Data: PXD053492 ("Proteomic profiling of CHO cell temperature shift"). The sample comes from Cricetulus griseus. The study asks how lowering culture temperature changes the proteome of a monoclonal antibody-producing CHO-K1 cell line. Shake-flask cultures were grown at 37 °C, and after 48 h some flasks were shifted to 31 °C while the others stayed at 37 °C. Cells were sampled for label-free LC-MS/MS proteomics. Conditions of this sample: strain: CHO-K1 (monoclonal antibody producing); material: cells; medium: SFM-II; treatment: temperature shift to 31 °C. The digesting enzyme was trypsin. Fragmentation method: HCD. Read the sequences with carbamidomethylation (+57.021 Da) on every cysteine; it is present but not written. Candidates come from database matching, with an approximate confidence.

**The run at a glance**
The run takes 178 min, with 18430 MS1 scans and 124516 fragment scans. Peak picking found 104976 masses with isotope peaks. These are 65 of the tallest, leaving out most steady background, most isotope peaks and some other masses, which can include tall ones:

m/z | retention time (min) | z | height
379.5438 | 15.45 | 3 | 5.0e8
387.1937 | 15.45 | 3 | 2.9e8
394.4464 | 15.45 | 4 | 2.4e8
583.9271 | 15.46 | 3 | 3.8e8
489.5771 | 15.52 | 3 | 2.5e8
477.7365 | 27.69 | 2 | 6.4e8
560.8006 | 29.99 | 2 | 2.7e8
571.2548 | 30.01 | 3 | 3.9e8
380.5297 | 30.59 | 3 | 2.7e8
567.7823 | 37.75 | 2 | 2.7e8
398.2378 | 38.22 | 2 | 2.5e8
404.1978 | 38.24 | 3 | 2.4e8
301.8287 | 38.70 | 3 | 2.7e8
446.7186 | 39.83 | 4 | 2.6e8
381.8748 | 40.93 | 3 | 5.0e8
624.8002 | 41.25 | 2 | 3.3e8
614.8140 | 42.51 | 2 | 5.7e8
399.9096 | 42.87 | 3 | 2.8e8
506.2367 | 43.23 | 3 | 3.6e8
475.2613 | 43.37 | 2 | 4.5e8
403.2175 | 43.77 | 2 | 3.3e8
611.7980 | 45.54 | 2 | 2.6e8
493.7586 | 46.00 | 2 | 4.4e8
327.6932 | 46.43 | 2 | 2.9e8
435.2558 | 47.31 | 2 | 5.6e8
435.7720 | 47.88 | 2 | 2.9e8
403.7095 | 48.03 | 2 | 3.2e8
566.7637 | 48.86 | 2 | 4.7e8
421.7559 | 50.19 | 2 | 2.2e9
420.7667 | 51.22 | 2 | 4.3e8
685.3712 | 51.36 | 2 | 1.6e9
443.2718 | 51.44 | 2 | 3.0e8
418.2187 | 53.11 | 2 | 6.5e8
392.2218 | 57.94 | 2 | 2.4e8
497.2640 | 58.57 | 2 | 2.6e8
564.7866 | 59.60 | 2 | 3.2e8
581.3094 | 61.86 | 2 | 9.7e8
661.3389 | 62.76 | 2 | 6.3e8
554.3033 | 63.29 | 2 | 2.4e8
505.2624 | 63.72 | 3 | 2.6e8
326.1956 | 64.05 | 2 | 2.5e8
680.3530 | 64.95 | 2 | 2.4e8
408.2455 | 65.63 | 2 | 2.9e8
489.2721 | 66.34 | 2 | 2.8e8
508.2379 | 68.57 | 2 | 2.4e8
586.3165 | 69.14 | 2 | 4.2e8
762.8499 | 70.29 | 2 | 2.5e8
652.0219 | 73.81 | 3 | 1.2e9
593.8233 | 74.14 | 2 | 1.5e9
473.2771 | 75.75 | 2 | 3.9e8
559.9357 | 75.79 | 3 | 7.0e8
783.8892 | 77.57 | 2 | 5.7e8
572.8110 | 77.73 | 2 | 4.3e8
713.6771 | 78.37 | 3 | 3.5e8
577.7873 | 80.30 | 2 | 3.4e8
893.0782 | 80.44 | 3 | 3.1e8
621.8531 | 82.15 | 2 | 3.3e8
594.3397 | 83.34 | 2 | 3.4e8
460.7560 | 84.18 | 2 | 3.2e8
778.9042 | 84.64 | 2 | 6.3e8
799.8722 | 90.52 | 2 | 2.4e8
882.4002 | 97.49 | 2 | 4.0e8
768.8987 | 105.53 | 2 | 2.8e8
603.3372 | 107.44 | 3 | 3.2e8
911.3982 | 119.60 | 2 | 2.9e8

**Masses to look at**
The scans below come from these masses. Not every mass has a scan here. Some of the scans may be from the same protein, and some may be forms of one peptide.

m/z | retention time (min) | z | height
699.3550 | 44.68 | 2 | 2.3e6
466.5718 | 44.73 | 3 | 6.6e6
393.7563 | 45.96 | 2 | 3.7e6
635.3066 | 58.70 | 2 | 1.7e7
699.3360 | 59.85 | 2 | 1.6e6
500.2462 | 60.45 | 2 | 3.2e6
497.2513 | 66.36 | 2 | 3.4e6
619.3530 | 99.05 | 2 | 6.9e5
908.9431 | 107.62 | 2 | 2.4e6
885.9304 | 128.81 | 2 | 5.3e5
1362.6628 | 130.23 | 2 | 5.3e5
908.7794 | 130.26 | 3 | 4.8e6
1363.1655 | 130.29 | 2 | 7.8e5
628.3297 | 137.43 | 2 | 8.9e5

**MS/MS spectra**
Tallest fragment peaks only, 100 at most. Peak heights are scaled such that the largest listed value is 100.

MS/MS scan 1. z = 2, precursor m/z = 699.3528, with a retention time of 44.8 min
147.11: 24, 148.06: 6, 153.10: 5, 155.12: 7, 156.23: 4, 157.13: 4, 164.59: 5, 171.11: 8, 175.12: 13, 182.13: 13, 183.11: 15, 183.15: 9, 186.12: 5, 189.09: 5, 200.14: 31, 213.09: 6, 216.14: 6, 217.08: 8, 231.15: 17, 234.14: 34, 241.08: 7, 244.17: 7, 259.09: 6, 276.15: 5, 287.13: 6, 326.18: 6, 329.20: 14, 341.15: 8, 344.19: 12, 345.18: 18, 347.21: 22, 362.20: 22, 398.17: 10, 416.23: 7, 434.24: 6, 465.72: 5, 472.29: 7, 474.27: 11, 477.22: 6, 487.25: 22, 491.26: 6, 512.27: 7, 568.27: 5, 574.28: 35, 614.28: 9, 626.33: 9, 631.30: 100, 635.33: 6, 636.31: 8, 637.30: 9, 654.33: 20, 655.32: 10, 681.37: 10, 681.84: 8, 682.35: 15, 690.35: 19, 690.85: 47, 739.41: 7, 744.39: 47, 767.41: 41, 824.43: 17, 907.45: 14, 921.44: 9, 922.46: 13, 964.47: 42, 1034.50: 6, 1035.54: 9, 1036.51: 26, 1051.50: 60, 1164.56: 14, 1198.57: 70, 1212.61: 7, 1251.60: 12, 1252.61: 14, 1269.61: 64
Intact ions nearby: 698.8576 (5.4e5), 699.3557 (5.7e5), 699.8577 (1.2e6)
Peak identities: {"147.11": "y1", "171.11": "LG internal", "182.13": "b2-H2O", "183.11": "b2-NH3", "200.14": "b2", "213.09": "PD internal", "216.14": "y2-H2O", "234.14": "y2", "329.20": "b3-H2O", "341.15": "PDQ internal", "344.19": "y3-H2O", "345.18": "y3-NH3", "347.21": "b3", "362.20": "y3", "398.17": "GPDQ internal", "416.23": "b4-H2O", "434.24": "b4", "477.22": "y4", "491.26": "b5", "574.28": "y5", "614.28": "y6-NH3", "626.33": "a6", "631.30": "y6", "636.31": "b6-H2O", "637.30": "b6-NH3", "654.33": "b6", "690.35": "p-H2O^2+", "690.85": "p-NH3^2+", "739.41": "a7", "744.39": "y7", "767.41": "b7", "824.43": "b8", "907.45": "y8", "964.47": "y9", "1036.51": "b10", "1051.50": "y10", "1164.56": "b11", "1198.57": "y11", "1251.60": "b12", "1252.61": "b12 13C", "1269.61": "y12"}
What it could be:
1. KAFSGYLGPDQSK - 99%
Protein: S-formylglutathione hydrolase (A0A8C2MAB2)

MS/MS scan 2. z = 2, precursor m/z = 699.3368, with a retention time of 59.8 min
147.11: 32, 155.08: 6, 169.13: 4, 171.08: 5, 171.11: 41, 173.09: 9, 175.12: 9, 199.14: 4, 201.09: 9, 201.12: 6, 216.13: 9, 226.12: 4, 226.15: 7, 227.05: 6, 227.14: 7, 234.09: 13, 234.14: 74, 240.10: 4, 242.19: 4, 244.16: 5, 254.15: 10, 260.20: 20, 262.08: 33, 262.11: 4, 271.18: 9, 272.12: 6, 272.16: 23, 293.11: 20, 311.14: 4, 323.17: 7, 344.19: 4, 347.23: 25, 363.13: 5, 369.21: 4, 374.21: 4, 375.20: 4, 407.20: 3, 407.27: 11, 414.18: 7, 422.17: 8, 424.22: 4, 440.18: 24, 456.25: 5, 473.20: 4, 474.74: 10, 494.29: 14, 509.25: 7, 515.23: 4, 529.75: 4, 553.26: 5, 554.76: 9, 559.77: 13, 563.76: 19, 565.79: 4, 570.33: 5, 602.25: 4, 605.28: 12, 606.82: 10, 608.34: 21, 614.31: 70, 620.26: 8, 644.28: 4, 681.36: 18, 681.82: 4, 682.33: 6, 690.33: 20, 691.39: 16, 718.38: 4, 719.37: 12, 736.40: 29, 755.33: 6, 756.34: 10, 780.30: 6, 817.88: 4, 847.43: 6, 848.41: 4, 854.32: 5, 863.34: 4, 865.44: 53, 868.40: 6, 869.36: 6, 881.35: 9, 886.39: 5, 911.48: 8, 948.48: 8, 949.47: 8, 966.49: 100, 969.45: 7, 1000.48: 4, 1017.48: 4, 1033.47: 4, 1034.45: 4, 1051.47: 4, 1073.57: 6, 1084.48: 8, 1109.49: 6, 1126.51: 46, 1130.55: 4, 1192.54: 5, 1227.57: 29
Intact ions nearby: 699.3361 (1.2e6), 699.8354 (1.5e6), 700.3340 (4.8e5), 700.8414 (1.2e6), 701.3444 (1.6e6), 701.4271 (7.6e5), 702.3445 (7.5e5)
Peak identities: {"147.11": "y1", "171.11": "b2", "201.12": "IS internal", "216.13": "y2-H2O", "234.14": "y2", "244.16": "a3", "254.15": "b3-H2O", "262.08": "TC internal", "272.16": "b3", "347.23": "y3", "363.13": "TCT internal", "375.20": "NFI internal", "414.18": "b4-H2O", "424.22": "y7-H2O^2+", "474.74": "y8-H2O^2+", "494.29": "y4", "515.23": "b5-H2O", "554.76": "y9-H2O^2+", "563.76": "y9^2+", "605.28": "y10-H2O^2+", "608.34": "y5", "644.28": "b6-H2O", "690.33": "p-H2O^2+", "718.38": "y6-H2O", "719.37": "y6-NH3", "736.40": "y6", "847.43": "y7-H2O", "848.41": "y7-NH3", "865.44": "y7", "948.48": "y8-H2O", "949.47": "y8-NH3", "966.49": "y8", "1109.49": "y9-NH3", "1126.51": "y9", "1227.57": "y10"}
What it could be:
1. GLTCTEQNFISK - 99%
Protein: S-formylglutathione hydrolase (A0A8C2MAB2)

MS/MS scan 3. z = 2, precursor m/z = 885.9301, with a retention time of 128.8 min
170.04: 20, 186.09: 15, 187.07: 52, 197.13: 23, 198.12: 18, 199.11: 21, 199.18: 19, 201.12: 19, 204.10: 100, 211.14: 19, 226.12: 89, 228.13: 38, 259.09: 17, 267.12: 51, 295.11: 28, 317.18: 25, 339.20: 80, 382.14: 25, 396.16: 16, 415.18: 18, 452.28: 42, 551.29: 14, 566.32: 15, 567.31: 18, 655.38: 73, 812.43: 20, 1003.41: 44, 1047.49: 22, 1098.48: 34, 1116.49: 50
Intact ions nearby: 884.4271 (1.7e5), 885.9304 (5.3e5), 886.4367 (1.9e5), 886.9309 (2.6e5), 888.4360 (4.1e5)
Peak identities: {"186.09": "y2-H2O", "187.07": "y2-NH3", "198.12": "PQ-CO internal", "201.12": "VT internal", "204.10": "y2", "211.14": "LP internal", "226.12": "PQ internal", "228.13": "IN internal", "259.09": "EE internal", "267.12": "a2", "295.11": "b2", "317.18": "y3", "339.20": "LPQ internal", "382.14": "b3", "452.28": "LPQL internal", "655.38": "y6", "1003.41": "b8", "1098.48": "b9-H2O", "1116.49": "b9"}
What it could be:
1. MYSYVTEELPQLINA - 90%
Protein: S-formylglutathione hydrolase (A0A8C2MAB2)

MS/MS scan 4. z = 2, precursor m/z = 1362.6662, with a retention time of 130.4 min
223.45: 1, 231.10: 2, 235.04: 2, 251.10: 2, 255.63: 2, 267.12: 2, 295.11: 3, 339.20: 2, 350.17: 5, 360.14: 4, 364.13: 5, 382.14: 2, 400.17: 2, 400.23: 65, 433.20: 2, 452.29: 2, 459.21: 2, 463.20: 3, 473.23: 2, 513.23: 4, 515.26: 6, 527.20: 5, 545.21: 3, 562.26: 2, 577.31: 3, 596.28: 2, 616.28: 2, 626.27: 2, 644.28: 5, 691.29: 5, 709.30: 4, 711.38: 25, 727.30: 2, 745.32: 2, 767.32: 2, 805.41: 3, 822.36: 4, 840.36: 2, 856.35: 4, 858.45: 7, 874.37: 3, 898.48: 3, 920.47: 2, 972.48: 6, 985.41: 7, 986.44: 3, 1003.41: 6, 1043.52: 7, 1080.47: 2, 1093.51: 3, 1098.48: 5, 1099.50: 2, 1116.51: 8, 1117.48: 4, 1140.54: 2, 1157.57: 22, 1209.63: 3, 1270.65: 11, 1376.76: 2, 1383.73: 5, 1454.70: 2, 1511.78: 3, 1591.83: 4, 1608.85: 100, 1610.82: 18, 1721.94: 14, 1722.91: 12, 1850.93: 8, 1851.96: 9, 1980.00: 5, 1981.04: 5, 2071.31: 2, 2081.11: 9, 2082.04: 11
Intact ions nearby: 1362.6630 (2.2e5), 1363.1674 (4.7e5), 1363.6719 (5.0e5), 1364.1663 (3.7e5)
Relative to scan 3, this peptide measures about 953.47 Da heavier. Recurring here: that scan's b2, b3, b8 and b9. Moved by the same mass: that scan's y2 to 1157.57 (y10 here), y3 to 1270.65 (y11 here), y6 to 1608.85 (y14 here).
Peak identities: {"231.10": "TE internal", "251.10": "YS internal", "267.12": "a2", "295.11": "b2", "339.20": "LPQ internal", "350.17": "SYV internal", "360.14": "TEE internal", "364.13": "b3-H2O", "382.14": "b3", "400.23": "y3", "452.29": "LPQL internal", "459.21": "VTEE internal", "473.23": "TEEL internal", "515.26": "y4", "527.20": "b4-H2O", "545.21": "b4", "616.28": "a5", "626.27": "b5-H2O", "644.28": "b5", "711.38": "y6", "727.30": "b6-H2O", "745.32": "b6", "856.35": "b7-H2O", "858.45": "y7", "874.37": "b7", "972.48": "y8", "985.41": "b8-H2O", "1003.41": "b8", "1043.52": "y9", "1098.48": "b9-H2O", "1116.51": "b9", "1140.54": "y10-NH3", "1157.57": "y10", "1270.65": "y11", "1383.73": "y12", "1454.70": "b12", "1511.78": "y13", "1591.83": "y14-NH3", "1608.85": "y14", "1721.94": "y15", "1980.00": "y17"}
What it could be:
1. MYSYVTEELPQLINANFPVDPQR - 99%
Protein: S-formylglutathione hydrolase (A0A8C2MAB2)

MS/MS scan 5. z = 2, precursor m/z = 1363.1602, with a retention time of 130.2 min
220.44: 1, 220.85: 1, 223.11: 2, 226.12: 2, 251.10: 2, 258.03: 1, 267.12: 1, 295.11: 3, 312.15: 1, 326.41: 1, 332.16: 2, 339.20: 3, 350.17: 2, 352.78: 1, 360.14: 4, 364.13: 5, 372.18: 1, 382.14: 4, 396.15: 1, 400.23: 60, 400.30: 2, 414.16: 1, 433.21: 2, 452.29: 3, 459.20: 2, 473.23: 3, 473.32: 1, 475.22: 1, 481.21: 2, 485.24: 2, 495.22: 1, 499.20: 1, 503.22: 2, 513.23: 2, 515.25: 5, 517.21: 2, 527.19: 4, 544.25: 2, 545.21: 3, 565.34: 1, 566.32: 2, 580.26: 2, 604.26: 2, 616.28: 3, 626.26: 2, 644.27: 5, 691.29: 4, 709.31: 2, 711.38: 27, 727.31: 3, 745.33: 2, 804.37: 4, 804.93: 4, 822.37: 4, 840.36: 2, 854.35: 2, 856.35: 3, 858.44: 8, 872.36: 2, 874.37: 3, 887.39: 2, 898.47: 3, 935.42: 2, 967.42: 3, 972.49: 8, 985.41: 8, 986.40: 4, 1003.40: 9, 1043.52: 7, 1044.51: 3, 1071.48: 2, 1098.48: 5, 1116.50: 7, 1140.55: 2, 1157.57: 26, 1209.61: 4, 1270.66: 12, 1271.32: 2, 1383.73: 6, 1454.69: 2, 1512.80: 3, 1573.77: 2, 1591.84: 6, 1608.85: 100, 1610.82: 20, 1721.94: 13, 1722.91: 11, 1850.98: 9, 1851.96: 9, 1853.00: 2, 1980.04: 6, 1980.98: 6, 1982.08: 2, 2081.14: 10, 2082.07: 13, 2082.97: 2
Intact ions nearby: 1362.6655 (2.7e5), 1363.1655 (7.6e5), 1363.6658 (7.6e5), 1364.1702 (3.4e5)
Peak identities: {"223.11": "YS-CO internal", "226.12": "PQ internal", "251.10": "YS internal", "267.12": "a2", "295.11": "b2", "312.15": "PVD internal", "339.20": "LPQ internal", "350.17": "SYV internal", "360.14": "TEE internal", "364.13": "b3-H2O", "372.18": "EEL internal", "382.14": "b3", "396.15": "YSY-H2O internal", "400.23": "y3", "414.16": "YSY internal", "452.29": "LPQL internal", "473.23": "TEEL internal", "513.23": "YSYV internal", "515.25": "y4", "517.21": "a4", "527.19": "b4-H2O", "545.21": "b4", "566.32": "PQLIN internal", "616.28": "a5", "626.26": "b5-H2O", "644.27": "b5", "711.38": "y6", "727.31": "b6-H2O", "745.33": "b6", "804.93": "y14^2+", "856.35": "b7-H2O", "858.44": "y7", "874.37": "b7", "972.49": "y8", "985.41": "b8-H2O", "1003.40": "b8", "1043.52": "y9", "1098.48": "b9-H2O", "1116.50": "b9", "1140.55": "y10-NH3", "1157.57": "y10", "1270.66": "y11", "1383.73": "y12", "1454.69": "b12", "1591.84": "y14-NH3", "1608.85": "y14", "1721.94": "y15", "1850.98": "y16", "1980.04": "y17"}
What it could be:
1. MYSYVTEELPQLINANFPVDPQR as its M+1 isotope - 90%
Protein: S-formylglutathione hydrolase (A0A8C2MAB2)

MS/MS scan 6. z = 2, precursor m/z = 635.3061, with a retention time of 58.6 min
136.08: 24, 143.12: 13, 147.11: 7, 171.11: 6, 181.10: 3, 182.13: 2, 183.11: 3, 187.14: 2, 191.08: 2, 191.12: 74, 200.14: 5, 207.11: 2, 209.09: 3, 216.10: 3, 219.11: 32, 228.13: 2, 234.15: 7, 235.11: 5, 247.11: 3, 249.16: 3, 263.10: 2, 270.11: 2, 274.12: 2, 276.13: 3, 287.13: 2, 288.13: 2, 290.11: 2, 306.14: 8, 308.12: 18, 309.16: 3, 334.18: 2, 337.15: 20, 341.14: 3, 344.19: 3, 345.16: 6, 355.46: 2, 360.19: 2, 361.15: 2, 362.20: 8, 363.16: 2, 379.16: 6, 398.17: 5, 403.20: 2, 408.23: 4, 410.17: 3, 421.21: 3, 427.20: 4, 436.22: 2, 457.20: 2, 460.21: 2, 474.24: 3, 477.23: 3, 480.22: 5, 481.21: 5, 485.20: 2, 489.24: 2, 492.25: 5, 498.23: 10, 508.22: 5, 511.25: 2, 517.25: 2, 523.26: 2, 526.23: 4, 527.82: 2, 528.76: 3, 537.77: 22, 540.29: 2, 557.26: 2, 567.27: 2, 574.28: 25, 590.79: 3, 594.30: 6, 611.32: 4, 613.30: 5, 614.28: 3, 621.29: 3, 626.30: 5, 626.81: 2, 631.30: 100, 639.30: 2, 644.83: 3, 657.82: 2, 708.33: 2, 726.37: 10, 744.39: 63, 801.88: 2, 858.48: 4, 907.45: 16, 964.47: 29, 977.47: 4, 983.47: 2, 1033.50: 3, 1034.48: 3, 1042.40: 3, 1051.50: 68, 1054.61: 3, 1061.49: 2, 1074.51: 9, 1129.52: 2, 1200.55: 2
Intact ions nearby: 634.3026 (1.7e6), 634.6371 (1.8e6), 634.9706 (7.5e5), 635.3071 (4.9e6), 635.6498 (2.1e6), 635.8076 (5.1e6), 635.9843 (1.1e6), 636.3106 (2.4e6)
Compared with scan 1, the neutral mass is about 128.09 Da lighter. Shared peaks include scan 1's y3, y4, y5, y6, y7, y8, y9 and y10. Moved by the same mass: scan 1's b3 to 219.11 (b2 here), b4 to 306.14 (b3 here), b5 to 363.16 (b4 here), b6 to 526.23 (b5 here), b7 to 639.30 (b6 here).
Peak identities: {"136.08": "imm. Y", "143.12": "LG-CO internal", "147.11": "y1", "171.11": "LG internal", "191.12": "a2", "207.11": "FS-CO internal", "216.10": "QS internal", "219.11": "b2", "234.15": "y2", "235.11": "FS internal", "288.13": "b3-H2O", "290.11": "SGY-H2O internal", "306.14": "b3", "308.12": "SGY internal", "334.18": "GYL internal", "341.14": "PDQ internal", "344.19": "y3-H2O", "362.20": "y3", "363.16": "b4", "398.17": "GPDQ internal", "421.21": "SGYL internal", "477.23": "y4", "498.23": "a5", "508.22": "b5-H2O", "517.25": "y10-H2O^2+", "526.23": "b5", "574.28": "y5", "590.79": "y11-H2O^2+", "611.32": "a6", "613.30": "y6-H2O", "626.30": "p-H2O^2+", "631.30": "y6", "639.30": "b6", "744.39": "y7", "907.45": "y8", "964.47": "y9", "1033.50": "y10-H2O", "1034.48": "y10-NH3", "1051.50": "y10"}
What it could be:
1. AFSGYLGPDQSK - 99%
Protein: S-formylglutathione hydrolase (A0A8C2MAB2)

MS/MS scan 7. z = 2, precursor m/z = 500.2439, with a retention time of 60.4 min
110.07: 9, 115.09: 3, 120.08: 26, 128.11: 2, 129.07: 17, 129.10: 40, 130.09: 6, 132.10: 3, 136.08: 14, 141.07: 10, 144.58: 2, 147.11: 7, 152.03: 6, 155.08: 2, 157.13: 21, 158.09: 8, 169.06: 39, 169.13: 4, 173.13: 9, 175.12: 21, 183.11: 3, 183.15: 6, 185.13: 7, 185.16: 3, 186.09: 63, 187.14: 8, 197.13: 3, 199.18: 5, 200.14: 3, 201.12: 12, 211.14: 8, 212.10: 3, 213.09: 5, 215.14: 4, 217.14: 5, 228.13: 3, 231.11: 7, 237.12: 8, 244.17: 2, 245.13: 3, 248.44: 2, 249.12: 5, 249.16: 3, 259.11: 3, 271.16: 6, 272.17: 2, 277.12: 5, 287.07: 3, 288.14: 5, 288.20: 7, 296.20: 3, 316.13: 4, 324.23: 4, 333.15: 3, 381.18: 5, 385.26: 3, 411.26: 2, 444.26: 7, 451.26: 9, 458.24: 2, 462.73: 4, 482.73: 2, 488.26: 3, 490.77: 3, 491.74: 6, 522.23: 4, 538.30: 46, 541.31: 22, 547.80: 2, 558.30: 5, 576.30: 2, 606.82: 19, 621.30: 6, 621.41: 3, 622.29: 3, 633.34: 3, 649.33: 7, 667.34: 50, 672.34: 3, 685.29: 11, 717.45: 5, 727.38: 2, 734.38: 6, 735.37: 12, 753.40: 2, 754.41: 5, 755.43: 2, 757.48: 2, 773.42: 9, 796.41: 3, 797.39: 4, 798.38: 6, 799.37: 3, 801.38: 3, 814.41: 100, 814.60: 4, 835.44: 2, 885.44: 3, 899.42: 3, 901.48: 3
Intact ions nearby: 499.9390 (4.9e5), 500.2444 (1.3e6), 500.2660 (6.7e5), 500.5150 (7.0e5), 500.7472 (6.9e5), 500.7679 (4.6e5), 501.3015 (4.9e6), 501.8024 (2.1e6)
Peak identities: {"120.08": "imm. F", "136.08": "imm. Y", "158.09": "a2", "169.06": "b2-NH3", "175.12": "y1", "186.09": "b2", "249.12": "FE-CO internal", "259.11": "FE-H2O internal", "277.12": "FE internal", "288.20": "y2", "316.13": "b3-NH3", "333.15": "b3", "451.26": "y3", "462.73": "y7-H2O^2+", "491.74": "p-NH3^2+", "538.30": "y4", "649.33": "y5-H2O", "667.34": "y5", "814.41": "y6"}
What it could be:
1. GQFESYLR - 99%
Protein: Acid ceramidase (Asah1, A0A9J7EZ11)

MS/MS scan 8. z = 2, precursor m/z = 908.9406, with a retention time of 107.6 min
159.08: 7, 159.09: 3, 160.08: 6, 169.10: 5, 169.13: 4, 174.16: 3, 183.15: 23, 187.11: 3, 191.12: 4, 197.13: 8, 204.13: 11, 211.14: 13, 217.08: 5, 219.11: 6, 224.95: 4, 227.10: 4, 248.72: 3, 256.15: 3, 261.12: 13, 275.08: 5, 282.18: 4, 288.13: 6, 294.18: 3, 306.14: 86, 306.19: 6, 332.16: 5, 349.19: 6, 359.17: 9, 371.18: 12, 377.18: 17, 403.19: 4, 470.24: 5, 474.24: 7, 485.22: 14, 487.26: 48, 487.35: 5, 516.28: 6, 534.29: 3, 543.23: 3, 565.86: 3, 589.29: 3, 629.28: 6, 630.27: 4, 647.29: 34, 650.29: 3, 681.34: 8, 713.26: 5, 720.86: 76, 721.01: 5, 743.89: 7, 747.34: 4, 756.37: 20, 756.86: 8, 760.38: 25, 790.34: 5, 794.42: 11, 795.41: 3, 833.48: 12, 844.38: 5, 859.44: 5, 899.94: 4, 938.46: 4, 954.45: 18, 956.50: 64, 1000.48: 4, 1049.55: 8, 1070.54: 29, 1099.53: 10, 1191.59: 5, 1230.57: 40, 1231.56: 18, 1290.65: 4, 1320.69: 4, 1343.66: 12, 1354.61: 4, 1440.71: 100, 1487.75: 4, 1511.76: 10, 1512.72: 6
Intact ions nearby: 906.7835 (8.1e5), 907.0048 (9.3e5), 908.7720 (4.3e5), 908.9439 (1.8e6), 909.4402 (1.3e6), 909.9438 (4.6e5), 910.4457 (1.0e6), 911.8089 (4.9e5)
Peak identities: {"159.08": "b2", "159.09": "imm. W", "169.10": "AP internal", "169.13": "PV-CO internal", "183.15": "PI-CO internal", "187.11": "y2-NH3", "191.12": "AF-CO internal", "197.13": "PV internal", "204.13": "y2", "211.14": "PI internal", "219.11": "AF internal", "275.08": "CN internal", "282.18": "API internal", "288.13": "b3-H2O", "306.14": "b3", "349.19": "a4", "359.17": "b4-H2O", "371.18": "PIC internal", "377.18": "b4", "470.24": "y4-NH3", "474.24": "b5", "485.22": "PICN internal", "487.26": "y4", "630.27": "y5-NH3", "647.29": "y5", "681.34": "PICNPV internal", "720.86": "y12^2+", "747.34": "b7", "756.37": "y13^2+", "760.38": "y6", "859.44": "y7", "899.94": "p-H2O^2+", "956.50": "y8", "1070.54": "y9", "1230.57": "y10", "1343.66": "y11", "1440.71": "y12", "1511.76": "y13"}
What it could be:
1. SAFAPICNPVLCPWGK - 99%
Protein: S-formylglutathione hydrolase (A0A8C2MAB2)

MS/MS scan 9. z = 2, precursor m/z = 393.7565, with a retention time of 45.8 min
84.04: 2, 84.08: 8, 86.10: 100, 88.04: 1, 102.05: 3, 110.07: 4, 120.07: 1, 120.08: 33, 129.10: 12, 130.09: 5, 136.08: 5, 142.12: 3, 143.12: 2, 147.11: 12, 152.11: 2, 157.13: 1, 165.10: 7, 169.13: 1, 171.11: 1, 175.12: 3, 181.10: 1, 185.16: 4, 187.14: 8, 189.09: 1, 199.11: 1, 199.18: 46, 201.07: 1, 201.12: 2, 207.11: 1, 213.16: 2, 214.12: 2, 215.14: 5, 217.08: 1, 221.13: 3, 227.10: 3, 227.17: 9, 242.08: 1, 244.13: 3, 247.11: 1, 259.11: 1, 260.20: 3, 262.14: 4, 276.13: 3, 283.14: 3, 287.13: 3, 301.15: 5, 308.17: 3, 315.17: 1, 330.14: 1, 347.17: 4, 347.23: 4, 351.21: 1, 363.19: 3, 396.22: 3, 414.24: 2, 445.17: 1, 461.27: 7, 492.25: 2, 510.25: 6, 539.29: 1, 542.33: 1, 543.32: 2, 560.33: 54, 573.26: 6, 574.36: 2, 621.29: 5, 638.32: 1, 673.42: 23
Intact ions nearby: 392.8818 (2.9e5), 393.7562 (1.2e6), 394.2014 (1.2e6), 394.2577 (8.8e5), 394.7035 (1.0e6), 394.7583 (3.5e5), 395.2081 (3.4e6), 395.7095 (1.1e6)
Peak identities: {"84.08": "imm. K-NH3", "86.10": "imm. L/I", "129.10": "y1-H2O", "130.09": "y1-NH3", "147.11": "y1", "185.16": "IV-CO internal", "199.18": "a2", "201.12": "SL internal", "213.16": "IV internal", "214.12": "VN internal", "227.17": "b2", "260.20": "y2", "283.14": "VNS-H2O internal", "301.15": "VNS internal", "347.23": "y3", "414.24": "IVNS internal", "461.27": "y4", "542.33": "y5-H2O", "560.33": "y5", "673.42": "y6"}
What it could be:
1. IIVNSLK - 98%
Protein: Acid ceramidase (Asah1, A0A9J7EZ11)

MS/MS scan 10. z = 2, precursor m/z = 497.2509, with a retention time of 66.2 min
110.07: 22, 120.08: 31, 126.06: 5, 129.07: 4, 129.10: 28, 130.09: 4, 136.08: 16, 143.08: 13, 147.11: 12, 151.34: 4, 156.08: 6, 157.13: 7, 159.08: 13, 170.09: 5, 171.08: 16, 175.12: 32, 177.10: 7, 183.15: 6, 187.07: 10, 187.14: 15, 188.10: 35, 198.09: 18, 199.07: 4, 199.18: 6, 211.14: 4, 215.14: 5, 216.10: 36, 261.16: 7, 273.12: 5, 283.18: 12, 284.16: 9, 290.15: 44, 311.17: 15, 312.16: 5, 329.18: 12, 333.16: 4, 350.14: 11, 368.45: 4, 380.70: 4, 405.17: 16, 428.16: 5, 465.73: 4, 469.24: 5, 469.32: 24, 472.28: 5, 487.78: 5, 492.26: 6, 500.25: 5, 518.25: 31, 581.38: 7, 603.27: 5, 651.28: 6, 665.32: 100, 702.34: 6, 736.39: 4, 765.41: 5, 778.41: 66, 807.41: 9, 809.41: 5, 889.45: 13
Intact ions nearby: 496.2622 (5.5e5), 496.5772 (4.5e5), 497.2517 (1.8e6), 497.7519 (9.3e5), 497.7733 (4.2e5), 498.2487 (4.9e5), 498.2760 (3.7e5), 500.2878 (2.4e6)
Peak identities: {"120.08": "imm. F", "175.12": "y1", "187.14": "TL-CO internal", "188.10": "a2", "198.09": "b2-H2O", "199.07": "b2-NH3", "215.14": "TL internal", "216.10": "b2", "261.16": "LF internal", "273.12": "y2-NH3", "290.15": "y2", "311.17": "b3-H2O", "312.16": "b3-NH3", "329.18": "b3", "380.70": "y6-H2O^2+", "405.17": "y3", "518.25": "y4", "665.32": "y5", "778.41": "y6"}
What it could be:
1. NTLFLDDR - 99%
Protein: Acid ceramidase (Asah1, A0A9J7EZ11)

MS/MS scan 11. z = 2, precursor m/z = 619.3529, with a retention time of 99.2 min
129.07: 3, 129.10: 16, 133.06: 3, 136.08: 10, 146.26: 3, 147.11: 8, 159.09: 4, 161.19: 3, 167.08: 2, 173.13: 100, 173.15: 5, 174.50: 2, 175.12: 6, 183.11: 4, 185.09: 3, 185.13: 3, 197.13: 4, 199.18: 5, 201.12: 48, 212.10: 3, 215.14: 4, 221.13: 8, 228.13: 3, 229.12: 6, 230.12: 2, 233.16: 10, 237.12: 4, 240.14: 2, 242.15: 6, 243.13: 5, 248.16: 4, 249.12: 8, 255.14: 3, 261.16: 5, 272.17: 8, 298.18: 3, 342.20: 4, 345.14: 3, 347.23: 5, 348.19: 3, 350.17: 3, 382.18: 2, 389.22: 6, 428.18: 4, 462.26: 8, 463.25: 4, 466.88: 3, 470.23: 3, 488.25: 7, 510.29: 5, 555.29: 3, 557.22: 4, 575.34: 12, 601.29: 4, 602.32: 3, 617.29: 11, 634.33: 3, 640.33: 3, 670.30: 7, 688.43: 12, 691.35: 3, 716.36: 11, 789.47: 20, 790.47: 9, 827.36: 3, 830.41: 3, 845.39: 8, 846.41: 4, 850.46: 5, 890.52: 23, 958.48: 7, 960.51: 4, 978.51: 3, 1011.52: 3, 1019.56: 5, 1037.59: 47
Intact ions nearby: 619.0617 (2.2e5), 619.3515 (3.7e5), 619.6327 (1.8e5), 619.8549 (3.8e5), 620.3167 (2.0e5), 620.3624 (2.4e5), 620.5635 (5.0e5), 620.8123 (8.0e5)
Peak identities: {"129.10": "y1-H2O", "147.11": "y1", "173.13": "a2", "183.11": "b2-H2O", "197.13": "TL-H2O internal", "201.12": "b2", "215.14": "TL internal", "221.13": "FT-CO internal", "229.12": "ID internal", "248.16": "y2", "249.12": "FT internal", "342.20": "LID internal", "347.23": "y3", "348.19": "b3", "350.17": "FTT internal", "462.26": "y4", "510.29": "y9-H2O^2+", "575.34": "y5", "688.43": "y6", "789.47": "y7", "890.52": "y8", "1037.59": "y9"}
What it could be:
1. TVFTTLIDVTK - 99%
Protein: Acid ceramidase (Asah1, A0A9J7EZ11)

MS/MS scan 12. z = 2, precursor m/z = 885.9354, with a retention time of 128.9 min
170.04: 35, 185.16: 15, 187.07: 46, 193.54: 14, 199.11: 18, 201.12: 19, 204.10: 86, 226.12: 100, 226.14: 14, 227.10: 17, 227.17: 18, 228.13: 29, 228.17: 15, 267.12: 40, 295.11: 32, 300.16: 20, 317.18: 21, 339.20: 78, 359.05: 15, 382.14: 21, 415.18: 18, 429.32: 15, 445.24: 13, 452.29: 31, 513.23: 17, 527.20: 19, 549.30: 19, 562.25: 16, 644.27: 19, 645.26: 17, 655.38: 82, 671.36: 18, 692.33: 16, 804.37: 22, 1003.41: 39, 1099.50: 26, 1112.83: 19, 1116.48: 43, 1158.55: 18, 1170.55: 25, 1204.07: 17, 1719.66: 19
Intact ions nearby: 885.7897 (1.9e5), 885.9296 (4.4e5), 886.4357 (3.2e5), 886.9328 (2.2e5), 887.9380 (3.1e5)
Same precursor as scan 3 and at about the same time. Shared peaks include scan 3's b2, b3, b8, b9, y2, y3 and y6.
Peak identities: {"187.07": "y2-NH3", "204.10": "y2", "267.12": "a2", "295.11": "b2", "300.16": "y3-NH3", "317.18": "y3", "339.20": "LPQ internal", "382.14": "b3", "452.29": "LPQL internal", "513.23": "YSYV internal", "527.20": "b4-H2O", "644.27": "b5", "655.38": "y6", "1003.41": "b8", "1116.48": "b9"}
What it could be:
1. MYSYVTEELPQLINA - 99%
Protein: S-formylglutathione hydrolase (A0A8C2MAB2)

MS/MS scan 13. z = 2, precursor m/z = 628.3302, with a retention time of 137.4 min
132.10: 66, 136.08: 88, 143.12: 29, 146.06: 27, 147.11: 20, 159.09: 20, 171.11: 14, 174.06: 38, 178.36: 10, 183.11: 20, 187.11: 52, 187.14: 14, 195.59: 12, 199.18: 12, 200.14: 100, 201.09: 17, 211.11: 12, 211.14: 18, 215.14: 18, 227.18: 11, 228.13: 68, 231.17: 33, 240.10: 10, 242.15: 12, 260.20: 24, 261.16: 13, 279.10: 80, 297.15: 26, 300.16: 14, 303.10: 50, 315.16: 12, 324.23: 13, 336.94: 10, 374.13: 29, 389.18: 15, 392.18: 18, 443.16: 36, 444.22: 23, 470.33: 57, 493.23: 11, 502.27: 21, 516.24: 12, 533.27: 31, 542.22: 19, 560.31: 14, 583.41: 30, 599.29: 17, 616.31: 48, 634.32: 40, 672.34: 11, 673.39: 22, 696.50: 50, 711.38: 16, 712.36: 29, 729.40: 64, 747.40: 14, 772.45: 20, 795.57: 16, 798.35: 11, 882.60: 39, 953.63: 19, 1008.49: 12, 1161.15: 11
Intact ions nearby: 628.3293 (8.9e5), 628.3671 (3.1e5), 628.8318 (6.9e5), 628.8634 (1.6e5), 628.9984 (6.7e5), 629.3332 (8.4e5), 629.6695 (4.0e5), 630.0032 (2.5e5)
Peak identities: {"132.10": "y1", "136.08": "imm. Y", "200.14": "a2", "211.11": "b2-NH3", "228.13": "b2", "231.17": "y2", "297.15": "b3-H2O", "315.16": "b3", "392.18": "IYD internal", "444.22": "b4-H2O", "493.23": "TIYD internal", "516.24": "b5-NH3", "533.27": "b5", "616.31": "b6-H2O", "634.32": "b6", "729.40": "b7-H2O", "747.40": "b7"}
What it could be:
1. NLSFATIYDVL - 99%
Protein: Acid ceramidase (Asah1, A0A9J7EZ11)

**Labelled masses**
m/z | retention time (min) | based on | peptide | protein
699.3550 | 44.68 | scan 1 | KAFSGYLGPDQSK | S-formylglutathione hydrolase (A0A8C2MAB2)
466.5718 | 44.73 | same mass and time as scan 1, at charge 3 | KAFSGYLGPDQSK | S-formylglutathione hydrolase (A0A8C2MAB2)
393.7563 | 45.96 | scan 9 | IIVNSLK | Asah1
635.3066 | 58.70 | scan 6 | AFSGYLGPDQSK | S-formylglutathione hydrolase (A0A8C2MAB2)
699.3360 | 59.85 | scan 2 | GLTCTEQNFISK | S-formylglutathione hydrolase (A0A8C2MAB2)
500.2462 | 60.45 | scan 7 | GQFESYLR | Asah1
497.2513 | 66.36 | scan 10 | NTLFLDDR | Asah1
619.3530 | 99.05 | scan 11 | TVFTTLIDVTK | Asah1
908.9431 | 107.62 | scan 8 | SAFAPICNPVLCPWGK | S-formylglutathione hydrolase (A0A8C2MAB2)
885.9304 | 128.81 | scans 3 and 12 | MYSYVTEELPQLINA | S-formylglutathione hydrolase (A0A8C2MAB2)
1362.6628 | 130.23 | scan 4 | MYSYVTEELPQLINANFPVDPQR | S-formylglutathione hydrolase (A0A8C2MAB2)
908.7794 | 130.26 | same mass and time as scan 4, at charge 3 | MYSYVTEELPQLINANFPVDPQR | S-formylglutathione hydrolase (A0A8C2MAB2)
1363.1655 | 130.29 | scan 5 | MYSYVTEELPQLINANFPVDPQR as its M+1 isotope | S-formylglutathione hydrolase (A0A8C2MAB2)
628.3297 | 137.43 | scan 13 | NLSFATIYDVL | Asah1

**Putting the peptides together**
- Scans 1, 2, 3, 4, 5, 6, 8 and 12: 6 peptides of S-formylglutathione hydrolase (A0A8C2MAB2). These scans cover residues 63-74, 130-152 and 180-208 of its 292 residues.
- Scans 7, 9, 10, 11 and 13: 5 peptides of Acid ceramidase (Asah1, A0A9J7EZ11). These scans cover residues 130-136, 381-388, 403-413 and 423-441 of its 450 residues.